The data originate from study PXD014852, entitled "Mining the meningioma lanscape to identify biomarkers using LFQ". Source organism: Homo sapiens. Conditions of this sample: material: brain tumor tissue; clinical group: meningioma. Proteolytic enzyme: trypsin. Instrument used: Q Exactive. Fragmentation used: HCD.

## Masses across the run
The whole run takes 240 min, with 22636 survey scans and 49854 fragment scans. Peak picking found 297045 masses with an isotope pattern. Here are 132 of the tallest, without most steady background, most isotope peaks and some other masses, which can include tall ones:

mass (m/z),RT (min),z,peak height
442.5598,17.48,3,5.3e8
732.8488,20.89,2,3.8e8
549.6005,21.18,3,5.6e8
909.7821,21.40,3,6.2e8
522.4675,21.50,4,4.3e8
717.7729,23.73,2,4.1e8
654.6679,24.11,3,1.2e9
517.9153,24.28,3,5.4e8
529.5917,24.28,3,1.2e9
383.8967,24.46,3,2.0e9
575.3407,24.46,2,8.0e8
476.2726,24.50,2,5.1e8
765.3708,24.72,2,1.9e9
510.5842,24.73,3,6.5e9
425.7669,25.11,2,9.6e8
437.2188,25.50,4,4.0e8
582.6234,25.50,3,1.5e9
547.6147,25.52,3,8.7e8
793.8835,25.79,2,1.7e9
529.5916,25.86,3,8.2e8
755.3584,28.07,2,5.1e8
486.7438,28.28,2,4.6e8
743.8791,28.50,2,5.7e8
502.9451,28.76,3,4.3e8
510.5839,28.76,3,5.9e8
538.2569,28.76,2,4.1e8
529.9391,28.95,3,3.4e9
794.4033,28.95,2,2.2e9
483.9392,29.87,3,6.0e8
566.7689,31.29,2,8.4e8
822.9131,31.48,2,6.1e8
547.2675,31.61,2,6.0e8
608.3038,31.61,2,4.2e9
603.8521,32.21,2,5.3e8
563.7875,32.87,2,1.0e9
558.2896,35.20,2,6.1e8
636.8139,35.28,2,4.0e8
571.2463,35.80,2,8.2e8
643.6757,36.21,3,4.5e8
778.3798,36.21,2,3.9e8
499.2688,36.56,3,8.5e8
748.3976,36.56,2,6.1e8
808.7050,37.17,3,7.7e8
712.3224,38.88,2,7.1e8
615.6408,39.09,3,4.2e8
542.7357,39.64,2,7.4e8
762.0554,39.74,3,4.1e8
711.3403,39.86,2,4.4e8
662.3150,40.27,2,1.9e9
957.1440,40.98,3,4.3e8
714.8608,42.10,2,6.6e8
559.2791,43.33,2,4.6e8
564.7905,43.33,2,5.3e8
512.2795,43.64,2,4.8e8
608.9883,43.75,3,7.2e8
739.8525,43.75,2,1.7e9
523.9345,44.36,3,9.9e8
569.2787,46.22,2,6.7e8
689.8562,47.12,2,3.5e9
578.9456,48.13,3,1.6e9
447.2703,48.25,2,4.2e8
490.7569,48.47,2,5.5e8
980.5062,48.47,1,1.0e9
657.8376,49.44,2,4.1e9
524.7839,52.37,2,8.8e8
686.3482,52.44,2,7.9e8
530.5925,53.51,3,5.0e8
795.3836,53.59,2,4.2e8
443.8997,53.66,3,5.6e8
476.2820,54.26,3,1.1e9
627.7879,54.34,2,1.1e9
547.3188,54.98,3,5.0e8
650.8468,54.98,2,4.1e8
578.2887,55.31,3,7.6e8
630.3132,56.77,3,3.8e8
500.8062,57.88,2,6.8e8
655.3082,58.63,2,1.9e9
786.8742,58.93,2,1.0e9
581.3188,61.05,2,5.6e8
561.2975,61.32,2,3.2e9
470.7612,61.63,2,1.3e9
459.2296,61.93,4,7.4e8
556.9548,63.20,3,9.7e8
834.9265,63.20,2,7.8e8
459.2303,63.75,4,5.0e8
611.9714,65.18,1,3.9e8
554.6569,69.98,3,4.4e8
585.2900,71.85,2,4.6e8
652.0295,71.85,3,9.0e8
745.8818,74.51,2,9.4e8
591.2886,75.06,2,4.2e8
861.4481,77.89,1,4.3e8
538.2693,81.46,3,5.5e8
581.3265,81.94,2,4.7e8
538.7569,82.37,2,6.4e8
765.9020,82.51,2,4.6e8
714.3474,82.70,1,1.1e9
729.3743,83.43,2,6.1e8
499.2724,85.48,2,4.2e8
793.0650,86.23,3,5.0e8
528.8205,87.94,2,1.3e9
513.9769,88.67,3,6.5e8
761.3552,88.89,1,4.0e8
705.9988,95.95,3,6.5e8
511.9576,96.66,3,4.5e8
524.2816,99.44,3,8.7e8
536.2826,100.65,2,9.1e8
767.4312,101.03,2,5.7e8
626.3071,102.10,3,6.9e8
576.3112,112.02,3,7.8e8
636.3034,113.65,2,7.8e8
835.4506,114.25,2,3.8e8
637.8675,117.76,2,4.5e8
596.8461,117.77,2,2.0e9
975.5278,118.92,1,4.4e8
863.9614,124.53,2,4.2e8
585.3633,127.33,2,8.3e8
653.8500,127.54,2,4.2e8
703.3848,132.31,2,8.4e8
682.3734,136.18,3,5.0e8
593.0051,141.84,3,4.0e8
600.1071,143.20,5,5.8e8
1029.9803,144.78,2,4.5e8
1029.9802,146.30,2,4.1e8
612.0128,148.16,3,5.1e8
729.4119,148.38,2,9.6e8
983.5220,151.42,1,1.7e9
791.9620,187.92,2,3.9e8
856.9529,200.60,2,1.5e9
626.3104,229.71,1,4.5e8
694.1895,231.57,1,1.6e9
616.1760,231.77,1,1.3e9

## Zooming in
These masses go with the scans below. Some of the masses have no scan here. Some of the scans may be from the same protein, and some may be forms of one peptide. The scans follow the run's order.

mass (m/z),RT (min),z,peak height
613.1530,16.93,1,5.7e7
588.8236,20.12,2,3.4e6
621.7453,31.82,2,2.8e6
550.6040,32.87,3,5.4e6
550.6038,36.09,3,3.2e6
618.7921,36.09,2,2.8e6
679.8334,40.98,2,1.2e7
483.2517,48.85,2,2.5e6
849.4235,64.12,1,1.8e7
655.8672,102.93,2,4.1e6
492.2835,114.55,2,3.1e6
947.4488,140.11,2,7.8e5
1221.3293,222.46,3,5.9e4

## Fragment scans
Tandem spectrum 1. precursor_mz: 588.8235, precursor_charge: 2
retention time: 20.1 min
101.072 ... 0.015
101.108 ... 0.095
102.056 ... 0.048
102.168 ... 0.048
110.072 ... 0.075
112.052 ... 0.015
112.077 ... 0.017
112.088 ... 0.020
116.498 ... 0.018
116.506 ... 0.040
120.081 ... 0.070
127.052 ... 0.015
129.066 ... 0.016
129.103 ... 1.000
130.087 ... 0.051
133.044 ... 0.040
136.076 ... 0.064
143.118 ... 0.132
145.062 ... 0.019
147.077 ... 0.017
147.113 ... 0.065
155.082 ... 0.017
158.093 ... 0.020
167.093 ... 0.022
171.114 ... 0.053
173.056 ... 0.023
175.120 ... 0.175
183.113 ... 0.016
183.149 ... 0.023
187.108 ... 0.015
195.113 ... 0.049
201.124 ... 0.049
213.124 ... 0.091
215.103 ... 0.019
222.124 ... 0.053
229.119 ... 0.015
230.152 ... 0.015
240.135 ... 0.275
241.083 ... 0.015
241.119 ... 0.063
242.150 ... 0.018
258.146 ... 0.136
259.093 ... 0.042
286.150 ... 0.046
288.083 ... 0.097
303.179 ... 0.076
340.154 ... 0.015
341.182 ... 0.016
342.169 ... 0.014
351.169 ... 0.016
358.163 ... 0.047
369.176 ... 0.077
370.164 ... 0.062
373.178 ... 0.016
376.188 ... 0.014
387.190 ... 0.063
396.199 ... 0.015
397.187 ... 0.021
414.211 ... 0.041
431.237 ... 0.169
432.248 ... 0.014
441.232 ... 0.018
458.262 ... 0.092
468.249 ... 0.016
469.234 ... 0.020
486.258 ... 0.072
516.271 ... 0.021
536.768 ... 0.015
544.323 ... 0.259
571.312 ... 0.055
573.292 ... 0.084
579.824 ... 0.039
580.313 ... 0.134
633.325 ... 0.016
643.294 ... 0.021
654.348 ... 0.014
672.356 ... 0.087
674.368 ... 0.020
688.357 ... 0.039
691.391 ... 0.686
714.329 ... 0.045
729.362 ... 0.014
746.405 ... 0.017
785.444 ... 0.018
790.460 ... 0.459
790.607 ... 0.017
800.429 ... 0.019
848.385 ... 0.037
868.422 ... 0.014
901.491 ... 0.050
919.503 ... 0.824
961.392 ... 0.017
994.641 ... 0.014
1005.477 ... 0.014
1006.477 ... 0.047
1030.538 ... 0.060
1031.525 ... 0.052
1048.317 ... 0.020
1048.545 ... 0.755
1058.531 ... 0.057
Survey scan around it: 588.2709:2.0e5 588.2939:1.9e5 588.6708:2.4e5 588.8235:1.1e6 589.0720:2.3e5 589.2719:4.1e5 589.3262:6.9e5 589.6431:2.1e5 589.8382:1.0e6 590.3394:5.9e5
Suggested sequence: KEEVFIQQR 0.99
Protein: von Willebrand factor (VWF, P04275)
Labelled peaks: 101.072: immonium Q, 101.108: a1, 102.056: immonium E, 112.088: immonium R-NH3, 120.081: immonium F, 158.093: y1-NH3, 175.120: y1, 201.124: EV-CO internal, 229.119: EV internal, 230.152: a2, 240.135: b2-H2O, 241.083: EE-H2O internal, 241.119: b2-NH3, 242.150: IQ internal, 258.146: b2, 259.093: EE internal, 286.150: y2-NH3, 303.179: y2, 340.154: EEV-H2O internal, 358.163: EEV internal, 369.176: b3-H2O, 370.164: b3-NH3, 376.188: EVF internal, 387.190: b3, 414.211: y3-NH3, 431.237: y3, 458.262: a4, 468.249: b4-H2O, 469.234: b4-NH3, 486.258: b4, 544.323: y4, 579.824: prec-H2O^2+, 580.313: prec-NH3^2+, 633.325: b5, 674.368: y5-NH3, 691.391: y5, 746.405: b6, 790.460: y6, 901.491: y7-H2O, 919.503: y7, 1030.538: y8-H2O, 1031.525: y8-NH3, 1048.545: y8

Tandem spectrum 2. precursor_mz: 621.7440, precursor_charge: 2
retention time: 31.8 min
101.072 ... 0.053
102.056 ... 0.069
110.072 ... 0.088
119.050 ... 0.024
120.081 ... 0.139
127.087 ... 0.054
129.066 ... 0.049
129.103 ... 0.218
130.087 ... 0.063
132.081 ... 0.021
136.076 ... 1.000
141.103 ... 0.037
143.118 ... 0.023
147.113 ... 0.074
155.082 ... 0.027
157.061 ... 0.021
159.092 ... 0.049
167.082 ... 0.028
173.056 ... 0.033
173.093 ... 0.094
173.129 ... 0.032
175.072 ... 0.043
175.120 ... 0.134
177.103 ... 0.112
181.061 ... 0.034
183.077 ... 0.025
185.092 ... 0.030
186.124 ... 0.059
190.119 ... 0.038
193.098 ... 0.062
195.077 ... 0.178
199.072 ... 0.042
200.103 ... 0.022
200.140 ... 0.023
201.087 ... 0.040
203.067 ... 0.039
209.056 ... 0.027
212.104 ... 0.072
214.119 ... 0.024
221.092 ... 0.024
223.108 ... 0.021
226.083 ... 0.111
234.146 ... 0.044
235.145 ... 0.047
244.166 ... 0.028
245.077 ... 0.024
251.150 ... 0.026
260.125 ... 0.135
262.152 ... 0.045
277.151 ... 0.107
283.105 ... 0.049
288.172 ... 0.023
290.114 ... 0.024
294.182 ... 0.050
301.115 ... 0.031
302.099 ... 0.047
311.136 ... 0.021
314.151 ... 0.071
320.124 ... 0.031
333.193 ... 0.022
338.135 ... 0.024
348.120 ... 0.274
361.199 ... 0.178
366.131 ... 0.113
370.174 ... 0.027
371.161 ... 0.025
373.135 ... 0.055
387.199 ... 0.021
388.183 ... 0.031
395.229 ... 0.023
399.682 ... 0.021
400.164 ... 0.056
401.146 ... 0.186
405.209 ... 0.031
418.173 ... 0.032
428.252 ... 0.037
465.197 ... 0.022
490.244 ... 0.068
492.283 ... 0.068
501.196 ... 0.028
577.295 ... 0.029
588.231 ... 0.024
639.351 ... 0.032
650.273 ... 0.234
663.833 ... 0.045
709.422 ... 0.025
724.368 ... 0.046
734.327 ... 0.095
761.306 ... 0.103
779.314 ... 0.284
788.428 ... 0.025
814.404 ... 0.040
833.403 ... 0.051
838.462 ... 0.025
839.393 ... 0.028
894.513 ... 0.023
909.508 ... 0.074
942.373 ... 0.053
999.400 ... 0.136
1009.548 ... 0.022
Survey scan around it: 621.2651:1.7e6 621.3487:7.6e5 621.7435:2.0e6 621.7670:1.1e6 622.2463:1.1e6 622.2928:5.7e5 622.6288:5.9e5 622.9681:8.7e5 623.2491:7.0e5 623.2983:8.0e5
Suggested sequence: ENGYEC[+57.0215]EWR 0.99
Protein: von Willebrand factor (VWF, P04275)
Labelled peaks: 102.056: a1, 136.076: immonium Y, 159.092: immonium W, 175.120: y1, 226.083: b2-H2O, 283.105: b3-H2O, 301.115: b3, 361.199: y2, 490.244: y3, 650.273: y4, 761.306: y5-H2O, 779.314: y5, 942.373: y6, 999.400: y7

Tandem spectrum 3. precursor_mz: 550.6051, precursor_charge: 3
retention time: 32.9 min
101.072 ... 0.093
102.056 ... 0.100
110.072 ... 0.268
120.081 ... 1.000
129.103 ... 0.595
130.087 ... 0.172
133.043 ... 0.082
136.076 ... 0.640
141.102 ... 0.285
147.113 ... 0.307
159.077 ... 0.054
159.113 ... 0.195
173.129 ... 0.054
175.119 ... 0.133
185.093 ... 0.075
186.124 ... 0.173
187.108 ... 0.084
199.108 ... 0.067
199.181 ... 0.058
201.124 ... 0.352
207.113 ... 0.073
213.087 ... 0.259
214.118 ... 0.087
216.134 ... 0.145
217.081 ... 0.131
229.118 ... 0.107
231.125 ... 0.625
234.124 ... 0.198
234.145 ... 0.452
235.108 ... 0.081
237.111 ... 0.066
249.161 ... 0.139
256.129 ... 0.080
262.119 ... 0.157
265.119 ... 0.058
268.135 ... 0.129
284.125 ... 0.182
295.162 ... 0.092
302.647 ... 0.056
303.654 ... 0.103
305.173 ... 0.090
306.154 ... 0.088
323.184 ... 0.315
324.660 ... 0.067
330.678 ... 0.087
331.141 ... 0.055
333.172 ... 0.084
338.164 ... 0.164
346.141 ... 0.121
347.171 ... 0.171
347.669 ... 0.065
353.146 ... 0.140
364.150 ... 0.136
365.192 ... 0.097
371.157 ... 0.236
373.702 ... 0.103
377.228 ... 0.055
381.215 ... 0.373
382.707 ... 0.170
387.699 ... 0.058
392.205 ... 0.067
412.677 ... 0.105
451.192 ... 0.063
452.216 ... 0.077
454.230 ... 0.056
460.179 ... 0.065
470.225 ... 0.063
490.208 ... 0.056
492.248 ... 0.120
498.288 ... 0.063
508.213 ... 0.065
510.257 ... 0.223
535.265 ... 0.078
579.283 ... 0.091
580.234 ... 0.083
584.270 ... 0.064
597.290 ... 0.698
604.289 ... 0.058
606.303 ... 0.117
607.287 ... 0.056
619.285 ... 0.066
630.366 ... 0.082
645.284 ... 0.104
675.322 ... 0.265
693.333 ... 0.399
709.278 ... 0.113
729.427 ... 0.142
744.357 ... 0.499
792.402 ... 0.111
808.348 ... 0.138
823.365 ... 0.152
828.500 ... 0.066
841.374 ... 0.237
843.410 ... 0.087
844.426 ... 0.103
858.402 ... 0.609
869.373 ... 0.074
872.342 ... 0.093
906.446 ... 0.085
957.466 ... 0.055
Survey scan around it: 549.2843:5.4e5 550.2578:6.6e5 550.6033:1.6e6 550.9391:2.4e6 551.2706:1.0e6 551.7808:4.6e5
Suggested sequence: [+57.0215]-KHPDASVNFSEFSK 0.85 or other 0.15
Protein: High mobility group protein B1 (HMGB1, P09429)
Labelled peaks: 102.056: immonium E, 110.072: immonium H, 120.081: immonium F, 129.103: y1-H2O, 130.087: y1-NH3, 147.113: y1, 159.077: AS internal, 159.113: SV-CO internal, 185.093: PD-CO internal, 186.124: b1, 187.108: SV internal, 207.113: FS-CO internal, 213.087: PD internal, 214.118: VN internal, 216.134: y2-H2O, 217.081: SE internal, 234.124: NF-CO internal, 234.145: y2, 235.108: FS internal, 262.119: NF internal, 268.135: b4^2+, 284.125: PDA internal, 303.654: b5^2+, 305.173: b2-H2O, 306.154: b2-NH3, 323.184: b2, 338.164: b6-H2O^2+, 346.141: FSE-H2O internal, 347.171: b6^2+, 364.150: FSE internal, 371.157: PDAS internal, 381.215: y3, 387.699: b7-H2O^2+, 470.225: PDASV internal, 492.248: y4-H2O, 510.257: y4, 535.265: b4, 579.283: y5-H2O, 584.270: PDASVN internal, 597.290: y5, 606.303: b5, 675.322: b6-H2O, 693.333: b6, 744.357: y6, 792.402: b7, 841.374: y7-NH3, 858.402: y7, 906.446: b8, 957.466: y8

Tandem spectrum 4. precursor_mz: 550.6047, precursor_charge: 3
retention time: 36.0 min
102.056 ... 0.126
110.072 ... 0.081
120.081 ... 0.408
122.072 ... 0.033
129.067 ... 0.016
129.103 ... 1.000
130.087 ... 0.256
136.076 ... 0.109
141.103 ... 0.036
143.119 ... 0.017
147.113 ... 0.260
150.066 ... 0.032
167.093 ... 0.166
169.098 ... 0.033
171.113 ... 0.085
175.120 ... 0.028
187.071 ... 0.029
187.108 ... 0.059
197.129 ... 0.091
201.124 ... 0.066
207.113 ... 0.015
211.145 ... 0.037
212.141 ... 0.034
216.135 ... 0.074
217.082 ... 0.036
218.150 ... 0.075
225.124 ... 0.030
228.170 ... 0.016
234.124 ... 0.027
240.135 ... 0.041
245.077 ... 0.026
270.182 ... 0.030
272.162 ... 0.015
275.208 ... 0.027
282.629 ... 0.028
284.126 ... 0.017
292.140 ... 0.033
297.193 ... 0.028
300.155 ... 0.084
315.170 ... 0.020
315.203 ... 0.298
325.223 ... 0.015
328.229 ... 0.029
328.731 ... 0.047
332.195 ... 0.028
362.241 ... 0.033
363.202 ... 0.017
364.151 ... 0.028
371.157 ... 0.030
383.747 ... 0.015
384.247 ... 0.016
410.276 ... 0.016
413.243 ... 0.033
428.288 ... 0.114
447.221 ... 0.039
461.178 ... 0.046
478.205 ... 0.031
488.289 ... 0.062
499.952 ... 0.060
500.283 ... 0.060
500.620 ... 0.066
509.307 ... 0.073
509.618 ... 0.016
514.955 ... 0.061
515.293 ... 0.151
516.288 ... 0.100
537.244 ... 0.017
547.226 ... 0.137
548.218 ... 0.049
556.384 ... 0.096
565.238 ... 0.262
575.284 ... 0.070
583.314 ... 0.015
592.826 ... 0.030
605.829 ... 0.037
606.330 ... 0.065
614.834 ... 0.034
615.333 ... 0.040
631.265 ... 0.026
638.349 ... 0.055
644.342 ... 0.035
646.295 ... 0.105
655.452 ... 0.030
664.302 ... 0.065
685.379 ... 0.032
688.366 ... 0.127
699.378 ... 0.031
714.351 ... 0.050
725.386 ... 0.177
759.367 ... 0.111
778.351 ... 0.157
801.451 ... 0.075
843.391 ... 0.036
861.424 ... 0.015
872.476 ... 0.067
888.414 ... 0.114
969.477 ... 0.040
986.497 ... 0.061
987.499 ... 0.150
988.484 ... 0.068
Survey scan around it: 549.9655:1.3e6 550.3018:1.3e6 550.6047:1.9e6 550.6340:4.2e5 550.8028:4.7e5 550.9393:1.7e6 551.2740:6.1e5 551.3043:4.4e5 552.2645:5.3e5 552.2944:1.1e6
Suggested sequence: [+57.0215]-HPDASVNFSEFSKK 0.60 or H[+57.0215]PDASVNFSEFSKK 0.15 or other 0.25
The site of the modification is ambiguous.
Protein: High mobility group protein B1 (HMGB1, P09429), if the peptide is right
Labelled peaks, assuming the first: 102.056: immonium E, 110.072: immonium H, 120.081: immonium F, 129.103: y1-H2O, 130.087: y1-NH3, 147.113: y1, 167.093: a1, 275.208: y2, 284.126: PDA internal, 292.140: b2, 362.241: y3, 363.202: FSK internal, 364.151: FSE internal, 371.157: PDAS internal, 478.205: b4, 509.307: y4, 537.244: a5, 547.226: b5-H2O, 565.238: b5, 638.349: y5, 646.295: b6-H2O, 664.302: b6, 725.386: y6, 778.351: b7, 969.477: y8-NH3, 986.497: y8

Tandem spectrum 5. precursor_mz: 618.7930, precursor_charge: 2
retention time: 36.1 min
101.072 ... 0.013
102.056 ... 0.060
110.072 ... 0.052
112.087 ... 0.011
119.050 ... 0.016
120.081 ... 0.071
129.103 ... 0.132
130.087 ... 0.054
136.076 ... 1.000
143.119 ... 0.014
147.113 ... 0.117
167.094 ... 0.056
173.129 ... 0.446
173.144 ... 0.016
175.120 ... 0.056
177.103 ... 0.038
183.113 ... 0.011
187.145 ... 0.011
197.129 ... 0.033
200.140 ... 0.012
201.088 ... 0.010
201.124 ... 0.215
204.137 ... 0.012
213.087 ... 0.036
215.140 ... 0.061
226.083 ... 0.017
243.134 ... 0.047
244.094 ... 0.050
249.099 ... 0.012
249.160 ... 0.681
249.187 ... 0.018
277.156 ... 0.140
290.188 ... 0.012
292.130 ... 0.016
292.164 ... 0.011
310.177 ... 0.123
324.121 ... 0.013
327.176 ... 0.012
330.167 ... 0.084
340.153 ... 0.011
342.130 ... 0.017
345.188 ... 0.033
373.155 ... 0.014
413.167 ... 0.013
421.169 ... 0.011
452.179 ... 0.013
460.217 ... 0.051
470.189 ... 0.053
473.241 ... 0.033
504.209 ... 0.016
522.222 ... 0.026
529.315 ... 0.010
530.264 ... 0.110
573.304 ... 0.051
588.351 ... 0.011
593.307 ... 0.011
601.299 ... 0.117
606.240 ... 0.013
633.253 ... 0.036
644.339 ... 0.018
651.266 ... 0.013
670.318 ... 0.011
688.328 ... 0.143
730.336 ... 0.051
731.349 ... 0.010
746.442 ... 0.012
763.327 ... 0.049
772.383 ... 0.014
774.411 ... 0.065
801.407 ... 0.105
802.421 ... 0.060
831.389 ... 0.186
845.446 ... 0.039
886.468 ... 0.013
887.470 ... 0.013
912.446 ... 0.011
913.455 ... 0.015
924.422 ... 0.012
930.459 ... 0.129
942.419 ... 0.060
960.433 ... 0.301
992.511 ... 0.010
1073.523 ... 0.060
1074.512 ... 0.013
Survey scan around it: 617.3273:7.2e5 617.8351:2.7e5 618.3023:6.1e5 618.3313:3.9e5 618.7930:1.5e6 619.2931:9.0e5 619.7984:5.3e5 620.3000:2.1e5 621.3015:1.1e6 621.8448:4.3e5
Suggested sequence: YLETEAGYYK 0.99
Protein: von Willebrand factor (VWF, P04275)
Labelled peaks: 102.056: immonium E, 129.103: y1-H2O, 130.087: y1-NH3, 136.076: immonium Y, 147.113: y1, 201.088: EA internal, 215.140: LE-CO internal, 243.134: LE internal, 249.160: a2, 277.156: b2, 292.130: AGY internal, 310.177: y2, 473.241: y3, 530.264: y4, 601.299: y5, 730.336: y6, 831.389: y7, 942.419: y8-H2O, 960.433: y8, 1073.523: y9

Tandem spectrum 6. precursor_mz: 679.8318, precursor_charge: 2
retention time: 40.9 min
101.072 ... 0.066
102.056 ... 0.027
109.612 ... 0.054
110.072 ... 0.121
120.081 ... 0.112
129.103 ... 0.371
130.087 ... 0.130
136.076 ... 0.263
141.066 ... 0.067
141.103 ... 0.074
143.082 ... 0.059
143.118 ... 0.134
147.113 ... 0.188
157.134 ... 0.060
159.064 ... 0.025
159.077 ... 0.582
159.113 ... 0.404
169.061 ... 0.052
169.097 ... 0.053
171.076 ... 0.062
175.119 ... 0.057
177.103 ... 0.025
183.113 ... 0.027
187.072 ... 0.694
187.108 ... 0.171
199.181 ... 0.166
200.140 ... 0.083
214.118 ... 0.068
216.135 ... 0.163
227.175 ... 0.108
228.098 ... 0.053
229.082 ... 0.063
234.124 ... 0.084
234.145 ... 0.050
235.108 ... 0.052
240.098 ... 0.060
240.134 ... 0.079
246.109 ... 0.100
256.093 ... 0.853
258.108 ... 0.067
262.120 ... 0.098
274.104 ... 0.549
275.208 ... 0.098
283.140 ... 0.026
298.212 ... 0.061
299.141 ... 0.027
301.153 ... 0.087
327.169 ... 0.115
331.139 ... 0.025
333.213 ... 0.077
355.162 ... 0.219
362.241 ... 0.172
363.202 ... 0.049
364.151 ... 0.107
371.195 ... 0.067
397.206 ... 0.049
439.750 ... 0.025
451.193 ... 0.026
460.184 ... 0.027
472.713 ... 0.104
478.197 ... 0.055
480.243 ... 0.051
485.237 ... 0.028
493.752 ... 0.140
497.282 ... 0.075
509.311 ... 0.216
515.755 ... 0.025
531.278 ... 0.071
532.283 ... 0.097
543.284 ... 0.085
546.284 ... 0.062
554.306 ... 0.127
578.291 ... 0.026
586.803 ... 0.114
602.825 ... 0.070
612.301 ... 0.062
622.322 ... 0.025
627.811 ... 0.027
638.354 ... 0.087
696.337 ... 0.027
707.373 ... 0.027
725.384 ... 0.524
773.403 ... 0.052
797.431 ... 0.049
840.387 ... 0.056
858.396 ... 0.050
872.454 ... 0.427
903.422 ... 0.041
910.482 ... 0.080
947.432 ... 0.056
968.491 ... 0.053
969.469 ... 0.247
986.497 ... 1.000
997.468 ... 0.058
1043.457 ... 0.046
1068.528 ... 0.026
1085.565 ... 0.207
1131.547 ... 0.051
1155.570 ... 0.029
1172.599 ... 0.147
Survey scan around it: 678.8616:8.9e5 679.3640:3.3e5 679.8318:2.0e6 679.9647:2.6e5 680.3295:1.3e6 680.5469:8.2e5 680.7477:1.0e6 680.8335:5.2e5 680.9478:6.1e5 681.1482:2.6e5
Suggested sequence: DASVNFSEFSKK 0.99
Protein: High mobility group protein B1 (HMGB1, P09429)
Labelled peaks: 102.056: immonium E, 120.081: immonium F, 129.103: y1-H2O, 130.087: y1-NH3, 147.113: y1, 159.077: a2, 159.113: SV-CO internal, 169.061: b2-H2O, 169.097: SV-H2O internal, 187.072: b2, 187.108: SV internal, 214.118: VN internal, 216.135: SK internal, 234.124: NF-CO internal, 235.108: FS internal, 246.109: a3, 256.093: b3-H2O, 262.120: NF internal, 274.104: b3, 275.208: y2, 283.140: SVN-H2O internal, 301.153: SVN internal, 355.162: b4-H2O, 362.241: y3, 363.202: FSK internal, 364.151: FSE internal, 478.197: NFSE internal, 485.237: y8-NH3^2+, 493.752: y8^2+, 509.311: y4, 543.284: y9^2+, 578.291: y10-NH3^2+, 586.803: y10^2+, 622.322: y11^2+, 638.354: y5, 707.373: y6-H2O, 725.384: y6, 872.454: y7, 968.491: y8-H2O, 969.469: y8-NH3, 986.497: y8, 1085.565: y9, 1155.570: y10-NH3, 1172.599: y10

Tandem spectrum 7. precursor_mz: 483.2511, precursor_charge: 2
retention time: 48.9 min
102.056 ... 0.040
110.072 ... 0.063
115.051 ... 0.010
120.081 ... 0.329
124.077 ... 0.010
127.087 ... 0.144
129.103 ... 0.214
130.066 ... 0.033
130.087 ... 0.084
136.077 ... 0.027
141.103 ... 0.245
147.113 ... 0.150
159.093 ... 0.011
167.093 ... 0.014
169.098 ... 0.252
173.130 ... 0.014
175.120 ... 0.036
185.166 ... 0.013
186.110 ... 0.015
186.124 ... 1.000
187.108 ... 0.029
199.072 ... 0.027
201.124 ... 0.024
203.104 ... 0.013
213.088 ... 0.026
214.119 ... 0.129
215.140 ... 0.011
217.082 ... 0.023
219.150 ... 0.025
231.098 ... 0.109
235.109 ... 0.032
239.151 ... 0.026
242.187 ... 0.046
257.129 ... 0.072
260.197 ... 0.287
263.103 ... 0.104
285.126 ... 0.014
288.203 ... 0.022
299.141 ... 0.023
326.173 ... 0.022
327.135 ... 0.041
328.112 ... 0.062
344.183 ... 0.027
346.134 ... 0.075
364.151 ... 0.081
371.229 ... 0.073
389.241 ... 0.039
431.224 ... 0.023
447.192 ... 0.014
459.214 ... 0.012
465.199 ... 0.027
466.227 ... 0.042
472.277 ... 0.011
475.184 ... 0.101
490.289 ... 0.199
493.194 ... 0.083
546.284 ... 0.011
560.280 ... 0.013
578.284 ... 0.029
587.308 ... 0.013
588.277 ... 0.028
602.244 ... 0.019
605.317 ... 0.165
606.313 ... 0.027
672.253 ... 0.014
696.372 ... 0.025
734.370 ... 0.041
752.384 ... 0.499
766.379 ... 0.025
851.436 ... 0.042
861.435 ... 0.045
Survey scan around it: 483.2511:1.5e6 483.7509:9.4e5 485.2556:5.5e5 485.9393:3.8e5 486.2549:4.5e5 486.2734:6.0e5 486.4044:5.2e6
Suggested sequence: NVFDTELK 0.99
Protein: Sarcoplasmic/endoplasmic reticulum calcium ATPase 2 (ATP2A2, P16615)
Labelled peaks: 102.056: immonium E, 120.081: immonium F, 129.103: y1-H2O, 130.087: y1-NH3, 147.113: y1, 186.124: a2, 199.072: DT-H2O internal, 203.104: TE-CO internal, 213.088: TE-H2O internal, 214.119: b2, 217.082: DT internal, 231.098: TE internal, 235.109: FD-CO internal, 242.187: y2-H2O, 260.197: y2, 263.103: FD internal, 326.173: TEL-H2O internal, 344.183: TEL internal, 364.151: FDT internal, 371.229: y3-H2O, 389.241: y3, 472.277: y4-H2O, 490.289: y4, 493.194: FDTE internal, 587.308: y5-H2O, 605.317: y5, 734.370: y6-H2O, 752.384: y6

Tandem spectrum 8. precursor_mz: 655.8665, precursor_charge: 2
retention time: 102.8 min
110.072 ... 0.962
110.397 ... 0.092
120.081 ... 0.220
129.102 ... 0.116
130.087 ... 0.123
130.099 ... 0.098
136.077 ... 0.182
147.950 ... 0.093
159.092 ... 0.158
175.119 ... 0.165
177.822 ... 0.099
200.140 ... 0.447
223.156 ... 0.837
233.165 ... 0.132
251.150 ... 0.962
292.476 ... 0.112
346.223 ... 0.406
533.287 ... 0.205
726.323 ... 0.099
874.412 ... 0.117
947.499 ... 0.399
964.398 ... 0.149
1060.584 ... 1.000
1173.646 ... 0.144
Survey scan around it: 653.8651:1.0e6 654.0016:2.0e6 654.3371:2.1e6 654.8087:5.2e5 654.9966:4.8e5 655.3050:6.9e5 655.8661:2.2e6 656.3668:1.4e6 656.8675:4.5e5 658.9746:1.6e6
Suggested sequence: HLLSLVDVMQR 0.99
Protein: von Willebrand factor (VWF, P04275)
Labelled peaks: 110.072: immonium H, 175.119: y1, 223.156: a2, 251.150: b2, 346.223: b3-H2O, 533.287: y4, 947.499: y8, 1060.584: y9

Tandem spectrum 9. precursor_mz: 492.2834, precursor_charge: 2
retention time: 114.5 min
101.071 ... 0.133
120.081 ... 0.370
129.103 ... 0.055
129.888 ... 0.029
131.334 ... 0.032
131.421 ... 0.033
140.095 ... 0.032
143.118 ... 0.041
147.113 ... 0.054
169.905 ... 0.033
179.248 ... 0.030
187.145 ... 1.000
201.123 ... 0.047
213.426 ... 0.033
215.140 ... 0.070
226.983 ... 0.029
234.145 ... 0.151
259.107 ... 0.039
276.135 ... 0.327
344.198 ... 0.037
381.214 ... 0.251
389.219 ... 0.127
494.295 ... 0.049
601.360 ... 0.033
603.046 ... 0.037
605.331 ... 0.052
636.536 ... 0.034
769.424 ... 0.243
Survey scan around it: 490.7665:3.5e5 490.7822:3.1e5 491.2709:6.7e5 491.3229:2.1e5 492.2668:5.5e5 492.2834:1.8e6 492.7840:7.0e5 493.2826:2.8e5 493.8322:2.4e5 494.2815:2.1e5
Suggested sequence: TLFQIFSK 0.99
Protein: von Willebrand factor (VWF, P04275)
Labelled peaks: 101.071: immonium Q, 120.081: immonium F, 129.103: y1-H2O, 147.113: y1, 187.145: a2, 215.140: b2, 234.145: y2, 276.135: FQ internal, 344.198: b3-H2O, 381.214: y3, 389.219: LFQ internal, 494.295: y4, 605.331: y5-NH3, 769.424: y6

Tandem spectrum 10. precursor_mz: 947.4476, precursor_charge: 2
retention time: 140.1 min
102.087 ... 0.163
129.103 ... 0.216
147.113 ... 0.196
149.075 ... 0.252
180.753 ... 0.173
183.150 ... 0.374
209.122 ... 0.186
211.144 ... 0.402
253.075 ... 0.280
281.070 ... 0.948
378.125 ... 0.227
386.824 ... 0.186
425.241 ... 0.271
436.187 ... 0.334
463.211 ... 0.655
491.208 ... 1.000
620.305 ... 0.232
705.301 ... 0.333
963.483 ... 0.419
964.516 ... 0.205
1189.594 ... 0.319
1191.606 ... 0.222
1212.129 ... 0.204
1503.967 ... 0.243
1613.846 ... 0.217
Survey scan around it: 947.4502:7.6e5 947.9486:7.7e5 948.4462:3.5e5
Suggested sequence: C[+39.9949]HPLVDPEPFVALC[+57.0215]EK 0.75 or other 0.25
Protein: von Willebrand factor (VWF, P04275), if the peptide is right
Labelled peaks: 129.103: y1-H2O, 147.113: y1, 183.150: PL-CO internal, 211.144: PL internal, 253.075: a2, 281.070: b2, 378.125: b3, 425.241: PLVD internal, 436.187: y3, 463.211: a4, 491.208: b4, 620.305: y5, 705.301: b6, 1189.594: y10, 1613.846: y14

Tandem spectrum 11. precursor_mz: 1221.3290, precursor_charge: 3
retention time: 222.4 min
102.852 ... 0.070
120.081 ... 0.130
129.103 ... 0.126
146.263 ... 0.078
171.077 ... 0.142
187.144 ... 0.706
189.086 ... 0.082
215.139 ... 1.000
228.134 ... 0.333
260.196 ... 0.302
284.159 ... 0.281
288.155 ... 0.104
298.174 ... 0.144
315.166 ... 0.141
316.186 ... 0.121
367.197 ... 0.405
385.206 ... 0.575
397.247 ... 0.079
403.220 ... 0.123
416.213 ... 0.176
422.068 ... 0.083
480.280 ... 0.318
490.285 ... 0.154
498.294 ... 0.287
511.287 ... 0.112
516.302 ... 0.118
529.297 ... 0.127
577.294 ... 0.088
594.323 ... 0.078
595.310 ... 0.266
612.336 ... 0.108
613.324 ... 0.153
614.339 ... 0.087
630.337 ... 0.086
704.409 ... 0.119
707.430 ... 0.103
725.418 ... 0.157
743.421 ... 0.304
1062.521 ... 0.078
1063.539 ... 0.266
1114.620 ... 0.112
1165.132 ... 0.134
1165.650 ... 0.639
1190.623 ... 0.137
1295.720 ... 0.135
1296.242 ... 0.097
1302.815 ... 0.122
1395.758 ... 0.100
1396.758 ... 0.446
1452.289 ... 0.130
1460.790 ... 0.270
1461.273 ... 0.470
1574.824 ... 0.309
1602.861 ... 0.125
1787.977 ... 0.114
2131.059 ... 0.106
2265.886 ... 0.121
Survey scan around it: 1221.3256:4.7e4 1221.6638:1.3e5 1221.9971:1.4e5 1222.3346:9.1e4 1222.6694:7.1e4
Suggested sequence: TLTSLNIESNFITGTGILALVEALKENDTLTEIK 0.90
Protein: Tropomodulin-2 (TMOD2, Q9NZR1)
Labelled peaks: 120.081: immonium F, 129.103: y1-H2O, 171.077: TS-H2O internal, 187.144: a2, 189.086: TS internal, 215.139: b2, 228.134: LN internal, 260.196: y2, 298.174: b3-H2O, 315.166: SLN internal, 316.186: b3, 385.206: b4-H2O, 403.220: b4, 416.213: TSLN internal, 490.285: y4, 498.294: b5-H2O, 516.302: b5, 612.336: b6-H2O, 613.324: b6-NH3, 630.337: b6, 704.409: y6, 725.418: b7-H2O, 743.421: b7, 1062.521: y9, 1114.620: y21^2+, 1165.132: y22^2+, 1190.623: y10, 1395.758: y26^2+, 1574.824: b15-H2O, 1602.861: y14

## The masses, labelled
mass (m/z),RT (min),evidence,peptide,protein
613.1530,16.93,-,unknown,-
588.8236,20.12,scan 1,KEEVFIQQR,VWF
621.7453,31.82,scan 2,ENGYEC[+57.0215]EWR,VWF
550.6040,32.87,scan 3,[+57.0215]-KHPDASVNFSEFSK,HMGB1
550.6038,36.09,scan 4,[+57.0215]-HPDASVNFSEFSKK (uncertain),"HMGB1, if the peptide is right"
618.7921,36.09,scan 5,YLETEAGYYK,VWF
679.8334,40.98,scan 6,DASVNFSEFSKK,HMGB1
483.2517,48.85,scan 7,NVFDTELK,ATP2A2
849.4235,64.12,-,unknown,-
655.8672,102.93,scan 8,HLLSLVDVMQR,VWF
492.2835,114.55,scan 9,TLFQIFSK,VWF
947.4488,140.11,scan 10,C[+39.9949]HPLVDPEPFVALC[+57.0215]EK (uncertain),"VWF, if the peptide is right"
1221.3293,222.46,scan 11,TLTSLNIESNFITGTGILALVEALKENDTLTEIK,TMOD2

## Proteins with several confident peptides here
- Scans 1, 2, 5, 8 and 9: 5 peptides of von Willebrand factor (VWF, P04275). These scans cover residues 119-128, 1137-1145, 1364-1371, 1753-1763 and 2537-2545 of its 2813 residues. Scan 10 may belong here too.
- Scans 3 and 6: 2 peptides of High mobility group protein B1 (HMGB1, P09429). These scans cover residues 30-44 of its 215 residues. Scan 4 may belong here too.